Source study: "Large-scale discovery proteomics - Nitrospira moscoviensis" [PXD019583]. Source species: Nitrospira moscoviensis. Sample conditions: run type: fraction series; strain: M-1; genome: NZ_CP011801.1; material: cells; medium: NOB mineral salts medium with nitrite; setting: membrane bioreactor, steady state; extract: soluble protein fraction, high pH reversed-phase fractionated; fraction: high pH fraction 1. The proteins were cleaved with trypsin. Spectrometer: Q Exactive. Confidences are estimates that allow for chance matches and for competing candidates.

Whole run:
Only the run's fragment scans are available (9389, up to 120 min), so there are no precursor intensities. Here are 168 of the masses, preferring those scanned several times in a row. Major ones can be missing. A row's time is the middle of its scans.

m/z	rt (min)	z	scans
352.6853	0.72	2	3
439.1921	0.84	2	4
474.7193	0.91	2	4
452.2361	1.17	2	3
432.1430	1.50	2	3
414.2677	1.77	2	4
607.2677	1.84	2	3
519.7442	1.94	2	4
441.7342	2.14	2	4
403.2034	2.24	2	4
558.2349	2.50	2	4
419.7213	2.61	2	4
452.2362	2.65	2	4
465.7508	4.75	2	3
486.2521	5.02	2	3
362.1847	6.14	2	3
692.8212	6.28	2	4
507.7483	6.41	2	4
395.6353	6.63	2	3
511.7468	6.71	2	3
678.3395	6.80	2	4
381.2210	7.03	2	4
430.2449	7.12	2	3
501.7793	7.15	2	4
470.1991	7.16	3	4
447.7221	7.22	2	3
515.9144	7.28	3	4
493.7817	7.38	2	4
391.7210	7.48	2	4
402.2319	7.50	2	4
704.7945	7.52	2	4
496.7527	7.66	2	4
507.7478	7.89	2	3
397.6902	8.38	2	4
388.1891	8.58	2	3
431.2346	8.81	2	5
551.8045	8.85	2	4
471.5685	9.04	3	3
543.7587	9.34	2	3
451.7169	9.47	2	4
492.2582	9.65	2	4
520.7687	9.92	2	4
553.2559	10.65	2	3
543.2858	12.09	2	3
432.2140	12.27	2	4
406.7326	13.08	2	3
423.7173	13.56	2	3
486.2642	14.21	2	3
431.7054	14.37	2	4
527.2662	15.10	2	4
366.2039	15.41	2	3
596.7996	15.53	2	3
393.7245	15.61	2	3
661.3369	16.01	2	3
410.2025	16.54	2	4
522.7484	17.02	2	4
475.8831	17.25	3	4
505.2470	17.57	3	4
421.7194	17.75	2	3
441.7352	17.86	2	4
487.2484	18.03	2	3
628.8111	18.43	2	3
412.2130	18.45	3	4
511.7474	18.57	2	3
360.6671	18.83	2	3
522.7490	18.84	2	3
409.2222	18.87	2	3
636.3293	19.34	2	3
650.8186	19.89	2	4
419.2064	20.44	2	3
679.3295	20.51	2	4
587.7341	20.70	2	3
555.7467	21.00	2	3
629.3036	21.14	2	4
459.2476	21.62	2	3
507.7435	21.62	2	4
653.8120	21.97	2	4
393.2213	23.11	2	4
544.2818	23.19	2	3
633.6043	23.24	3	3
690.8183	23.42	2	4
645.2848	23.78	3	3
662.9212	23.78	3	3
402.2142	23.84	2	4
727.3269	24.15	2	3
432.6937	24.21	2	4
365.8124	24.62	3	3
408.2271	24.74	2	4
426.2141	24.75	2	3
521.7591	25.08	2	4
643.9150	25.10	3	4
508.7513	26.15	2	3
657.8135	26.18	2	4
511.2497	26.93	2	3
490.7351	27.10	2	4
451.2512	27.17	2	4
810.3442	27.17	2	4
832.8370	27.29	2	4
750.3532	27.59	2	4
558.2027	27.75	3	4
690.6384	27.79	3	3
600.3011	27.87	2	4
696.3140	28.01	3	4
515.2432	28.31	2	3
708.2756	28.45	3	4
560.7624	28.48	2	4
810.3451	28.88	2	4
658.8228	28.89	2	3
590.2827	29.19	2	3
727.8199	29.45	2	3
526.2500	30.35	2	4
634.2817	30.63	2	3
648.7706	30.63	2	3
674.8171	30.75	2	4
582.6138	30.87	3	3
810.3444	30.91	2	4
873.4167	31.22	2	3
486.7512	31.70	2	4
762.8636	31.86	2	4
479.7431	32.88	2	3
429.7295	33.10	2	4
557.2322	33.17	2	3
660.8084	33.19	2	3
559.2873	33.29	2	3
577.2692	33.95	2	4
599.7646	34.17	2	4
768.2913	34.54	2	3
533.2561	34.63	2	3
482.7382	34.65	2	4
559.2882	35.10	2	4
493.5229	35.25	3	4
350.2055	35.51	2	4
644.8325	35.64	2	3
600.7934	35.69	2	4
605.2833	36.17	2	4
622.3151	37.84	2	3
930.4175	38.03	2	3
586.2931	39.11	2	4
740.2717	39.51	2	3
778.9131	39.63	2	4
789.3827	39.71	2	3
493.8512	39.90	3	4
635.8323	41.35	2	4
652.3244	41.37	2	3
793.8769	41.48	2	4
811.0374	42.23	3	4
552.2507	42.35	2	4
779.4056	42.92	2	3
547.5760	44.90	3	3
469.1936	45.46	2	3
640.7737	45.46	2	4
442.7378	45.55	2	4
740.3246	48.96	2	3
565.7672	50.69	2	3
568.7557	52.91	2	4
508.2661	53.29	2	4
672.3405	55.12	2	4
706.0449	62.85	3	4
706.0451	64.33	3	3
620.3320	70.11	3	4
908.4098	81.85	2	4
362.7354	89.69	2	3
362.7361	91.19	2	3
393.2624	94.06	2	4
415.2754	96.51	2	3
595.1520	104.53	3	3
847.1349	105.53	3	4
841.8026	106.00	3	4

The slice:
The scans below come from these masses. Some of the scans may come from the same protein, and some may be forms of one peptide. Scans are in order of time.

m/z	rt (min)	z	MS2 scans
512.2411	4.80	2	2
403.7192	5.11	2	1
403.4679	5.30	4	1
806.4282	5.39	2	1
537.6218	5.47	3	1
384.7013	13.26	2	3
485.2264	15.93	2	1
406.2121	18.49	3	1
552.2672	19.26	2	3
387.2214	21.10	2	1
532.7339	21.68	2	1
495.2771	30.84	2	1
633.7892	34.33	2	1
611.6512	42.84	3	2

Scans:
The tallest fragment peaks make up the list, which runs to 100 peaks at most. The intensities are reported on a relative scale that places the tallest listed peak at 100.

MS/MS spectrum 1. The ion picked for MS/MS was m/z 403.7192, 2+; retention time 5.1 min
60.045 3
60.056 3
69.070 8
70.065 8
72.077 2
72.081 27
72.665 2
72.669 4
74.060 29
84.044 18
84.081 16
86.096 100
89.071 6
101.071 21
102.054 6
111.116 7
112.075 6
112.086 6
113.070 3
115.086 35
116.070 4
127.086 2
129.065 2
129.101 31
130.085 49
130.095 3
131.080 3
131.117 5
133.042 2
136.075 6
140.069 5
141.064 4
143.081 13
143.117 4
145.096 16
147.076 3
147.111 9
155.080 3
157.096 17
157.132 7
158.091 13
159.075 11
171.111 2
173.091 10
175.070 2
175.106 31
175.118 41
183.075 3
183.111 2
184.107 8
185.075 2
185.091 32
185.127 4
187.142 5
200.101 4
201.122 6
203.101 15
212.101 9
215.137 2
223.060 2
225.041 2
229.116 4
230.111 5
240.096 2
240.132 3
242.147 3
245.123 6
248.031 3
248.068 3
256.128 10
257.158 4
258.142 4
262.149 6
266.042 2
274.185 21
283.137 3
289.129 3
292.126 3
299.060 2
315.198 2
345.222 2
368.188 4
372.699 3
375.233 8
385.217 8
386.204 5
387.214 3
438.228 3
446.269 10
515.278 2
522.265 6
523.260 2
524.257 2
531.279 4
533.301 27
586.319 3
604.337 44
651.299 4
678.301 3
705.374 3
Candidates, best first: {"TTASAISR": 0.99}
Source protein: HTH cro/C1-type domain-containing protein (NITMOv2_1377, A0A0K2GAA3)
Marked peaks: imm S at 60.045; a1 at 74.060; imm L/I at 86.096; imm R-NH3 at 112.086; y1-NH3 at 158.091; a2 at 175.106; y1 at 175.118; b2-H2O at 185.091; b2 at 203.101; internal ASA-H2O at 212.101; internal ASA at 230.111; y2-NH3 at 245.123; b3-H2O at 256.128; y2 at 262.149; y3 at 375.233; y4 at 446.269; y5 at 533.301; y6 at 604.337

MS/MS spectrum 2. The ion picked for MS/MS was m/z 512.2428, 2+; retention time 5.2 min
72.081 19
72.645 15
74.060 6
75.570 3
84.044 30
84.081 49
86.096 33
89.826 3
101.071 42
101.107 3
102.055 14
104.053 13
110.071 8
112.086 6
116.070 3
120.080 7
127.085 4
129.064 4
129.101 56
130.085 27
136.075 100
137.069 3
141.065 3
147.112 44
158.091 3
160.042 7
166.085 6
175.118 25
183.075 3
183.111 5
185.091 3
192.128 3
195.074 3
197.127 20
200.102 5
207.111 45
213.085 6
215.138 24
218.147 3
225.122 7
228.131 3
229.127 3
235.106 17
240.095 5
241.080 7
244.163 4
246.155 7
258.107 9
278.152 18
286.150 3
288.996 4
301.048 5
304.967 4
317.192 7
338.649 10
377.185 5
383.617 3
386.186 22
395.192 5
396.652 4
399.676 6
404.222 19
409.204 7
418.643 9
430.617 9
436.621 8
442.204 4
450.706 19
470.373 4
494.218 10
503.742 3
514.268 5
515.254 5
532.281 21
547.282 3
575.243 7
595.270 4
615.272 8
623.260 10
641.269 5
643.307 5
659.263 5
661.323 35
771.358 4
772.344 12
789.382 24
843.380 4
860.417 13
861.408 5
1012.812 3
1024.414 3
Candidates, best first: {"YAQEQSAAR": 0.99}
Source protein: Bacteriophage T5 Orf172 DNA-binding domain-containing protein (NITMOv2_1970, A0A0K2GCR8)
Marked peaks: imm E-H2O at 84.044; imm Q at 101.071; imm E at 102.055; imm R-NH3 at 112.086; imm Y at 136.075; y1-NH3 at 158.091; y1 at 175.118; a2 at 207.111; y2-NH3 at 229.127; b2 at 235.106; y2 at 246.155; y3 at 317.192; y7-H2O++ at 386.186; y7++ at 395.192; y4 at 404.222; y5-H2O at 514.268; y5-NH3 at 515.254; y5 at 532.281; y6-H2O at 643.307; y6 at 661.323; y7 at 789.382; y8 at 860.417

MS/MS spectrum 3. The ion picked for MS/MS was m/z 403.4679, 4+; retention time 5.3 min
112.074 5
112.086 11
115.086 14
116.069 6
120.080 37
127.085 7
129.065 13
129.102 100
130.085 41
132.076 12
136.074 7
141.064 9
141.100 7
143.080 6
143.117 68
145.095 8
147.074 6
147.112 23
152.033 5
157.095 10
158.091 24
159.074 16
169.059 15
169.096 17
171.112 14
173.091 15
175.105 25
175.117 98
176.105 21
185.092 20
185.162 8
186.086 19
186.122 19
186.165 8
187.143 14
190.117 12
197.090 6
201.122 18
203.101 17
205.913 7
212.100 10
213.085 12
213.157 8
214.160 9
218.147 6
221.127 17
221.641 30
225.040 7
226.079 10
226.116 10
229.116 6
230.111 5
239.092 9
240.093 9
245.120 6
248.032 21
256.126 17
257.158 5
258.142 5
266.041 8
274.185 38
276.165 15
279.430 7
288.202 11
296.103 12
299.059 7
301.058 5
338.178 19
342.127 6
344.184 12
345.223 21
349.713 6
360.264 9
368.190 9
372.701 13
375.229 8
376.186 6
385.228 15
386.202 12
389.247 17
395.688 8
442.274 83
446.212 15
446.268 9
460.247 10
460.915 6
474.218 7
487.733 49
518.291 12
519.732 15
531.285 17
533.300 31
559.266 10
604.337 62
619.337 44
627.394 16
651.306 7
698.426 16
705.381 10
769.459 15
Candidates, best first: {"VNQEENKAAGKPAVR": 0.99}
Source protein: ATP synthase subunit beta (atpD, A0A0K2G7Z8)
Marked peaks: imm R-NH3 at 112.086; y1-NH3 at 158.091; y1 at 175.117; a2 at 186.122; b2-NH3 at 197.090; y4++ at 221.641; y8+++ at 257.158; y2 at 274.185; y3 at 345.223; y7++ at 349.713; y8++ at 385.228; y4 at 442.274; y6 at 627.394; y7 at 698.426; y8 at 769.459
Looks chimeric with: TTASAISR, charge 2, m/z 403.72; its peaks: b2 at 203.101; y4 at 446.268; y5 at 533.300; y6 at 604.337; y7 at 705.381

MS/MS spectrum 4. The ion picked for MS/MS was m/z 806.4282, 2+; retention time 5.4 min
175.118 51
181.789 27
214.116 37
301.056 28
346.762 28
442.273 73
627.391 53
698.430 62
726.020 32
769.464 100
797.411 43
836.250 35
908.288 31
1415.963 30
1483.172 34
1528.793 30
Candidates, best first: {"VNQEENKAAGKPAVR via the M+1 peak": 0.90}
Source protein: ATP synthase subunit beta (atpD, A0A0K2G7Z8)
Marked peaks: y1 at 175.118; b2 at 214.116; y4 at 442.273; y6 at 627.391; y7 at 698.430; y8 at 769.464; p-NH3++ at 797.411

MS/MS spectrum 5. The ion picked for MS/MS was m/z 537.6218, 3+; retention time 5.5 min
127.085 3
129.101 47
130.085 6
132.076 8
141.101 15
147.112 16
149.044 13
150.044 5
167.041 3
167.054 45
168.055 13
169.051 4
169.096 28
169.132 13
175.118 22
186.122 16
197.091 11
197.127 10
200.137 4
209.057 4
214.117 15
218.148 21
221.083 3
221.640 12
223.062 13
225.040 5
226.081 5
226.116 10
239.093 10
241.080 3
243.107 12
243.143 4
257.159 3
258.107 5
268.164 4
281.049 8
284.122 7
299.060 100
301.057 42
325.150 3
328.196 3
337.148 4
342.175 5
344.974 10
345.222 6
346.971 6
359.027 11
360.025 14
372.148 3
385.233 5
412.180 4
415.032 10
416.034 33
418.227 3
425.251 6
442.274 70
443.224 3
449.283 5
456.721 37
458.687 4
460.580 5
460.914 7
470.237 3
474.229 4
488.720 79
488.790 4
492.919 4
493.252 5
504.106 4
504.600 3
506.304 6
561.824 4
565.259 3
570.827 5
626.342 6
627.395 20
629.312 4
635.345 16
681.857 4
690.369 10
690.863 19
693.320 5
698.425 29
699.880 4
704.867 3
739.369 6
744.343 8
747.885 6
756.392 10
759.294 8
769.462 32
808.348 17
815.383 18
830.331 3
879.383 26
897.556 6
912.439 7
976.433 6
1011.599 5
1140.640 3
Same neutral mass as scan 3, in a different charge state and at about the same time. Recurring here: that scan's y1, y3, y4, y4++, y6, y7, y8 and y8++.
Candidates, best first: {"VNQEENKAAGKPAVR": 0.99}
Source protein: ATP synthase subunit beta (atpD, A0A0K2G7Z8)
Marked peaks: y1 at 175.118; a2 at 186.122; b2-NH3 at 197.091; b2 at 214.117; y4++ at 221.640; y2-NH3 at 257.159; b3-NH3 at 325.150; y3-NH3 at 328.196; b3 at 342.175; y3 at 345.222; internal NQE at 372.148; y8++ at 385.233; y4-NH3 at 425.251; y4 at 442.274; internal ENKA at 443.224; y9++ at 449.283; y14+++ at 504.600; y10++ at 506.304; y11-H2O++ at 561.824; y11++ at 570.827; y12-H2O++ at 626.342; y6 at 627.395; y12++ at 635.345; y13-H2O++ at 690.369; y13-NH3++ at 690.863; y7 at 698.425; y14-NH3++ at 747.885; y14++ at 756.392; y8 at 769.462; y9 at 897.556; y10 at 1011.599; y11 at 1140.640
Looks chimeric with: VPADQM[+15.9949]AEAK, charge 2, m/z 538.25; its peaks: y1 at 147.112; b2 at 197.127; y2 at 218.148; b3 at 268.164; y4 at 418.227; y5 at 565.259; y6 at 693.320; y7 at 808.348; y8 at 879.383; y9 at 976.433

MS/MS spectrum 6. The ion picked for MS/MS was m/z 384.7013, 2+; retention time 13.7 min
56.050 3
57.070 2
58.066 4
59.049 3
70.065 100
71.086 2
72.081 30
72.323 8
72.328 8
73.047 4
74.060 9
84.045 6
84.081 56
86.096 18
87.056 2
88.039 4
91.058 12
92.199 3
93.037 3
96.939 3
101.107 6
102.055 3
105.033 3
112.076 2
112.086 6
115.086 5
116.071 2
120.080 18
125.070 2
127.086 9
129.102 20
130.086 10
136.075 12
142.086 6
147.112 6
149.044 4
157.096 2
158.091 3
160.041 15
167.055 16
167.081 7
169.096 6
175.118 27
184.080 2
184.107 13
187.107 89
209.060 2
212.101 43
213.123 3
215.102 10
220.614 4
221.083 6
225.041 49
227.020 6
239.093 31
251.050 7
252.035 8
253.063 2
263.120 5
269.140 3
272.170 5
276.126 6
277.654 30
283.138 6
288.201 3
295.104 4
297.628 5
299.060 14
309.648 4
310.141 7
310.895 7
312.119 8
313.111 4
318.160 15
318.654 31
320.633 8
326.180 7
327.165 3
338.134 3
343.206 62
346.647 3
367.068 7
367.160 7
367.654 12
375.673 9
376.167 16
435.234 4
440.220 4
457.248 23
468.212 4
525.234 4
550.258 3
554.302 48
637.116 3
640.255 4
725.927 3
Candidates, best first: {"DVPNPAR": 0.75}
Source protein: Polymerase nucleotidyl transferase domain-containing protein (NITMOv2_1696, A0A0K2GAX1), if the peptide is right
Marked peaks: imm P at 70.065; imm V at 72.081; imm N at 87.056; a1 at 88.039; imm R-NH3 at 112.086; y1-NH3 at 158.091; y1 at 175.118; a2 at 187.107; b2 at 215.102; y4-NH3++ at 220.614; y5-NH3++ at 269.140; y5++ at 277.654; internal NPA at 283.138; y3-NH3 at 326.180; y3 at 343.206; y4-NH3 at 440.220; y4 at 457.248; y5 at 554.302

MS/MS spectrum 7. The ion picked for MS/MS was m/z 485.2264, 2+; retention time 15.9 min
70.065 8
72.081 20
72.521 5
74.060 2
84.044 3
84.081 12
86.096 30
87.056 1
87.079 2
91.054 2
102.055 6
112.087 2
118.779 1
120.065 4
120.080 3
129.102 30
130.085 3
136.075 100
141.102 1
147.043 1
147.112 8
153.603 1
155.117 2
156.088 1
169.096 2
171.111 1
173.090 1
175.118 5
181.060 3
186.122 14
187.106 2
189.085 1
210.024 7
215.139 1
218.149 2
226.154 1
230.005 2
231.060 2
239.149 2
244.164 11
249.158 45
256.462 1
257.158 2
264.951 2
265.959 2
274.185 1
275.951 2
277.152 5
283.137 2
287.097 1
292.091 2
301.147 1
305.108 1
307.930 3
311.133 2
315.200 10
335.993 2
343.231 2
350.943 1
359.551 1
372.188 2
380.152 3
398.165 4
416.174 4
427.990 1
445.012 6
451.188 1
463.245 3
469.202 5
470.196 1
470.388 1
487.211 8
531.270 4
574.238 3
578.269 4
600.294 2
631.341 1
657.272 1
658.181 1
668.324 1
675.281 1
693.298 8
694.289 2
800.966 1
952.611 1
Candidates, best first: {"YLDDGKAST": 0.50}
Source protein: IrrE N-terminal-like domain-containing protein (NITMOv2_4414, A0A0K2GIU4), if the peptide is right
Marked peaks: imm T at 74.060; imm K-NH3 at 84.081; imm L/I at 86.096; y1-H2O at 102.055; y1 at 120.065; imm Y at 136.075; internal GK at 186.122; y2-H2O at 189.085; internal DD at 231.060; a2 at 249.158; internal GKA at 257.158; b2 at 277.152; internal DGK at 301.147; internal DDGK at 416.174; y5 at 463.245; y6 at 578.269; y7-H2O at 675.281; y7 at 693.298

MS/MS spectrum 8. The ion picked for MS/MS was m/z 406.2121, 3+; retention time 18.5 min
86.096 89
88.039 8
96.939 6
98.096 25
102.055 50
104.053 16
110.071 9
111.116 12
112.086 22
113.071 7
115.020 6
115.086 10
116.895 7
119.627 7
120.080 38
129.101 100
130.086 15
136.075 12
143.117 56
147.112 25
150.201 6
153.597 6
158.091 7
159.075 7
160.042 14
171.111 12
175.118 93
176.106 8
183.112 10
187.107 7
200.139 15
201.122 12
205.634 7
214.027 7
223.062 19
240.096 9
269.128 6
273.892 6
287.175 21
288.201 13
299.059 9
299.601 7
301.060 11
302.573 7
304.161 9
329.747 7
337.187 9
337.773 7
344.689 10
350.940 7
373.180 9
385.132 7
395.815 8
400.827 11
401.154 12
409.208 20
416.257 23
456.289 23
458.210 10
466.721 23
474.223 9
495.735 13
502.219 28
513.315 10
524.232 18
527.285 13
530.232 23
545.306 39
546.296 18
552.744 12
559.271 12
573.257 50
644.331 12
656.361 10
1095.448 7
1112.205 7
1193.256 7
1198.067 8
Candidates, best first: {"TRDEAVEQLR": 0.99}
Source protein: Type IV pilus biogenesis protein PilC (pilC, A0A0K2G7Z0)
Marked peaks: imm L/I at 86.096; imm D at 88.039; imm E at 102.055; imm R-NH3 at 112.086; y1-NH3 at 158.091; y1 at 175.118; y2 at 288.201; b3 at 373.180; y3 at 416.257; b4 at 502.219; y4-H2O at 527.285; y4 at 545.306; b5 at 573.257

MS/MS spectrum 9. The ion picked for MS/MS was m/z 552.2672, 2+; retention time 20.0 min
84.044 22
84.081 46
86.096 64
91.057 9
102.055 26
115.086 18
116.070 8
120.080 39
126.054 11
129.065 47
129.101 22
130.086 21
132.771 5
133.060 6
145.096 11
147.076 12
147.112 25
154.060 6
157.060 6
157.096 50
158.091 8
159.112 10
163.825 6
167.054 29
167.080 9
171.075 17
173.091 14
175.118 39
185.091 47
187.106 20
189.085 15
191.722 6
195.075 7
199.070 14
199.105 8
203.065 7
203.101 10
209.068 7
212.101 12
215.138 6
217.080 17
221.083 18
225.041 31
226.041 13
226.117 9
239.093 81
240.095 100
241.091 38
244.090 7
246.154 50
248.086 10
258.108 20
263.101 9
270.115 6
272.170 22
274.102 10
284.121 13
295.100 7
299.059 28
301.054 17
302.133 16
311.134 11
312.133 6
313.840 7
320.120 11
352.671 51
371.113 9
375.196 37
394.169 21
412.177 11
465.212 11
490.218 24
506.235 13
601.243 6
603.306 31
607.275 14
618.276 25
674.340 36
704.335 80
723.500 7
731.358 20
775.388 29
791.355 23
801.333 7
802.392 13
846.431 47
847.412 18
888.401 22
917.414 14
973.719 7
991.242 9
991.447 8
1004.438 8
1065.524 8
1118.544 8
Candidates, best first: {"EQATALDEAR": 0.99}
Source protein: Bacteriophage T5 Orf172 DNA-binding domain-containing protein (NITMOv2_1970, A0A0K2GCR8)
Marked peaks: imm E-H2O at 84.044; imm L/I at 86.096; a1 at 102.055; y1-NH3 at 158.091; y1 at 175.118; b2-H2O at 240.095; y2 at 246.154; b2 at 258.108; b3-H2O at 311.134; y3 at 375.196; b4-H2O at 412.177; y4 at 490.218; y5 at 603.306; y6 at 674.340; y7 at 775.388; y8 at 846.431

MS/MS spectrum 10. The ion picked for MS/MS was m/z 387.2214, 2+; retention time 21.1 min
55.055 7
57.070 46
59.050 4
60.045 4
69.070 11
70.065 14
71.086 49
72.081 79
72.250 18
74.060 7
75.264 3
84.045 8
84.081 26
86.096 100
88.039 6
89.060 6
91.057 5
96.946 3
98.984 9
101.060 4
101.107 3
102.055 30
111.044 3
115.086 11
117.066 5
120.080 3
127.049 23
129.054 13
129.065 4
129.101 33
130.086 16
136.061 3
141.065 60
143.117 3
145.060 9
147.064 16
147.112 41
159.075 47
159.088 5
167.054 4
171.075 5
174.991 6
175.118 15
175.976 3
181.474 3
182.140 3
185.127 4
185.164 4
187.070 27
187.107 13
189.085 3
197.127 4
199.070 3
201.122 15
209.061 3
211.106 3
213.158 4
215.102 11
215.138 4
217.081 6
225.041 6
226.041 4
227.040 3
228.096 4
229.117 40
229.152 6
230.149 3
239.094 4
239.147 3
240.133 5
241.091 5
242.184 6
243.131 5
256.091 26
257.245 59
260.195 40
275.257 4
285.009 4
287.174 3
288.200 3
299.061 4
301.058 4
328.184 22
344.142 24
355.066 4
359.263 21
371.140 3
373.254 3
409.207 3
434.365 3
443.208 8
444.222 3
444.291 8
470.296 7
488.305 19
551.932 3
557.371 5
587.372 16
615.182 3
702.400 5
Candidates, best first: {"ADVEVLK": 0.99}
Source protein: Putative Heavy metal efflux system, outer membrane lipoprotein (NITMOv2_2614, A0A0K2GEK0)
Marked peaks: imm V at 72.081; imm E-H2O at 84.045; imm K-NH3 at 84.081; imm L/I at 86.096; imm D at 88.039; imm K at 101.107; imm E at 102.055; y1-H2O at 129.101; y1-NH3 at 130.086; y1 at 147.112; a2 at 159.075; b2 at 187.070; y2-H2O at 242.184; y2 at 260.195; internal VEV at 328.184; internal DVE at 344.142; y3 at 359.263; internal DVEV at 443.208; y4-H2O at 470.296; y4 at 488.305; y5 at 587.372; y6 at 702.400

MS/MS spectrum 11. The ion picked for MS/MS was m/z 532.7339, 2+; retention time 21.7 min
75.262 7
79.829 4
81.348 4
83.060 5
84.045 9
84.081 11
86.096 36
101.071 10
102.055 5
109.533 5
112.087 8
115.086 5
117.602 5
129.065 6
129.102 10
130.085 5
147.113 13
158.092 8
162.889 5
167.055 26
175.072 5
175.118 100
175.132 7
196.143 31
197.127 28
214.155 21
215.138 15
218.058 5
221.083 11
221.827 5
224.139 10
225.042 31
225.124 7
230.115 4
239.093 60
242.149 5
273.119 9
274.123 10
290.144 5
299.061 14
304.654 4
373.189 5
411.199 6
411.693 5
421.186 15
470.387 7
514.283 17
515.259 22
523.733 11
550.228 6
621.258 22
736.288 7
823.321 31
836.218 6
Candidates, best first: {"QLSDAEMDR": 0.99}
Source protein: IrrE N-terminal-like domain-containing protein (NITMOv2_4414, A0A0K2GIU4)
Marked peaks: imm E-H2O at 84.045; imm L/I at 86.096; a1 at 101.071; imm E at 102.055; imm R-NH3 at 112.087; y1-NH3 at 158.092; y1 at 175.118; a2 at 214.155; b2-H2O at 224.139; b2-NH3 at 225.124; b2 at 242.149; y2-NH3 at 273.119; y2 at 290.144; y3 at 421.186; p-H2O++ at 523.733; y4 at 550.228; y5 at 621.258; y6 at 736.288; y7 at 823.321

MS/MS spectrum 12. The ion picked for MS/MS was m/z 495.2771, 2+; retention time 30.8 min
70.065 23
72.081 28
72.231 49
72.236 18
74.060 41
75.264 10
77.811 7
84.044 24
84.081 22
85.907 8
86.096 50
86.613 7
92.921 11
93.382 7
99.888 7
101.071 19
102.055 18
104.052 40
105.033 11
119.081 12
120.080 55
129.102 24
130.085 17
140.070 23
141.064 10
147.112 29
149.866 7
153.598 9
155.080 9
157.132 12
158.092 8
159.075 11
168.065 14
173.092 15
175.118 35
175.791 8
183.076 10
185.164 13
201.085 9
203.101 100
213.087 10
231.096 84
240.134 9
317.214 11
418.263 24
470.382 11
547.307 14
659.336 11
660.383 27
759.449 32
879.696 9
Candidates, best first: {"TEVLETGIK": 0.99}
Source protein: ATP synthase subunit beta (atpD, A0A0K2G7Z8)
Marked peaks: imm V at 72.081; a1 at 74.060; imm E-H2O at 84.044; imm K-NH3 at 84.081; imm L/I at 86.096; imm E at 102.055; y1-H2O at 129.102; y1-NH3 at 130.085; internal TG-H2O at 141.064; y1 at 147.112; internal TG at 159.075; a2 at 203.101; b2-H2O at 213.087; b2 at 231.096; y3 at 317.214; y4 at 418.263; y5 at 547.307; y6 at 660.383; y7 at 759.449

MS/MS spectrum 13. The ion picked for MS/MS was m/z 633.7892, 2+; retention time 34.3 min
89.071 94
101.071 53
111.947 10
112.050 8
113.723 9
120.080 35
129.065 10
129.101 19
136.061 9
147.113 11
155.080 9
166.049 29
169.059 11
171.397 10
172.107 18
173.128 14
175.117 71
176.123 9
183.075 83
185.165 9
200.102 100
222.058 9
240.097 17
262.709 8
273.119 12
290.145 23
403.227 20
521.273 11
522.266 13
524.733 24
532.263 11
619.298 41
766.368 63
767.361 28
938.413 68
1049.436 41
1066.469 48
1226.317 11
Candidates, best first: {"AQQGDFSEIDR via the M+1 peak": 0.99}
Source protein: Protein nucleotidyltransferase YdiU (ydiU, A0A0K2GK34)
Marked peaks: imm Q at 101.071; imm F at 120.080; a2 at 172.107; y1 at 175.117; y1 13C at 176.123; b2-NH3 at 183.075; b2 at 200.102; y2-NH3 at 273.119; y2 at 290.145; y3 at 403.227; y9-H2O++ at 524.733; y4 at 532.263; y5 at 619.298; y6 at 766.368; y8 at 938.413; y9-NH3 at 1049.436; y9 at 1066.469

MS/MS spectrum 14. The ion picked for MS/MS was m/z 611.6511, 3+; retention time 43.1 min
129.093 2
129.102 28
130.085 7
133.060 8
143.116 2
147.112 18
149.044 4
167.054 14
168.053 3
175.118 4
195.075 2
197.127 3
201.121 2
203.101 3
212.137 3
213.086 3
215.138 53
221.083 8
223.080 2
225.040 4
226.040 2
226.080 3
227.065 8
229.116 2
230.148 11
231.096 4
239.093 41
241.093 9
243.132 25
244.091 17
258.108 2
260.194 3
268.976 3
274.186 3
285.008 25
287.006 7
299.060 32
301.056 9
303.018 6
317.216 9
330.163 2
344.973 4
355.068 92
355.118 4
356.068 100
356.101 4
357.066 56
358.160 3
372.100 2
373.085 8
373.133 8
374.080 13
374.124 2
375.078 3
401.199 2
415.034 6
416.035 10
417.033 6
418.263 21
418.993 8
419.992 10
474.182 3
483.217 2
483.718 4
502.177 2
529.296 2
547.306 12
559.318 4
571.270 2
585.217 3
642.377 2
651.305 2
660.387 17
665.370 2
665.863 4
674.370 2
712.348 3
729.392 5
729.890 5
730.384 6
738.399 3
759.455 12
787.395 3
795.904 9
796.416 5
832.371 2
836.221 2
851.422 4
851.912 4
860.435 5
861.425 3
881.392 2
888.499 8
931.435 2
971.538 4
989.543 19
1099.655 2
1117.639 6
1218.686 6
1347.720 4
Compared with scan 12, this peptide measures about 843.39 Da heavier. Shared peaks include that scan's y1, y3, y4, y5, y6 and y7.
Candidates, best first: {"LEDQETKTEVLETGIK": 0.99}
Source protein: ATP synthase subunit beta (atpD, A0A0K2G7Z8)
Marked peaks: y1-H2O at 129.102; y1-NH3 at 130.085; y1 at 147.112; y4-NH3++ at 201.121; a2 at 215.138; b2 at 243.132; y2 at 260.194; y3 at 317.216; a3 at 330.163; b3 at 358.160; internal EDQ at 373.133; internal LETG at 401.199; y4 at 418.263; internal DQET at 474.182; internal EDQE at 502.177; y5-H2O at 529.296; y5 at 547.306; y10++ at 559.318; y6-H2O at 642.377; y6 at 660.387; y12-H2O++ at 665.370; y12-NH3++ at 665.863; y12++ at 674.370; y13-H2O++ at 729.392; y13-NH3++ at 729.890; y13++ at 738.399; y7 at 759.455; y14-NH3++ at 787.395; y14++ at 795.904; y15-H2O++ at 851.422; y15-NH3++ at 851.912; y15++ at 860.435; y8 at 888.499; y9-H2O at 971.538; y9 at 989.543; y10 at 1117.639; y11 at 1218.686; y12 at 1347.720

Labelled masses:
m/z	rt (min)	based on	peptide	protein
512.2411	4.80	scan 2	YAQEQSAAR	Bacteriophage T5 Orf172 DNA-binding domain-containing protein (A0A0K2GCR8)
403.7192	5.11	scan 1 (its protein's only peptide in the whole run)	TTASAISR	HTH cro/C1-type domain-containing protein (A0A0K2GAA3) (rests on one peptide)
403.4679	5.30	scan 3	VNQEENKAAGKPAVR	atpD
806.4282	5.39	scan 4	VNQEENKAAGKPAVR via the M+1 peak	atpD
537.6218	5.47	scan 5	VNQEENKAAGKPAVR	atpD
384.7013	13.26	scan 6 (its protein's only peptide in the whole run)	DVPNPAR (uncertain)	Polymerase nucleotidyl transferase domain-containing protein (A0A0K2GAX1), if the peptide is right (rests on one peptide)
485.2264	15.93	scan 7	YLDDGKAST (uncertain)	IrrE N-terminal-like domain-containing protein (A0A0K2GIU4), if the peptide is right
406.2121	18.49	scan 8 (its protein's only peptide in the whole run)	TRDEAVEQLR	pilC (rests on one peptide)
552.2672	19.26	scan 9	EQATALDEAR	Bacteriophage T5 Orf172 DNA-binding domain-containing protein (A0A0K2GCR8)
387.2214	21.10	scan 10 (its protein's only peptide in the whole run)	ADVEVLK	Putative Heavy metal efflux system, outer membrane lipoprotein (A0A0K2GEK0) (rests on one peptide)
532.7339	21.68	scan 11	QLSDAEMDR	IrrE N-terminal-like domain-containing protein (A0A0K2GIU4)
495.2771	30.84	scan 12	TEVLETGIK	atpD
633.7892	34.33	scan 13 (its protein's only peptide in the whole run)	AQQGDFSEIDR via the M+1 peak	ydiU (rests on one peptide)
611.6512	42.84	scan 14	LEDQETKTEVLETGIK	atpD

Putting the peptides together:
- Scans 2 and 9: 2 peptides of Bacteriophage T5 Orf172 DNA-binding domain-containing protein (NITMOv2_1970, A0A0K2GCR8). These scans cover residues 111-119 and 213-222 of its 267 residues.
- Scans 3, 4, 5, 12 and 14: 3 peptides of ATP synthase subunit beta (atpD, A0A0K2G7Z8). These scans cover residues 32-46 and 125-140 of its 480 residues.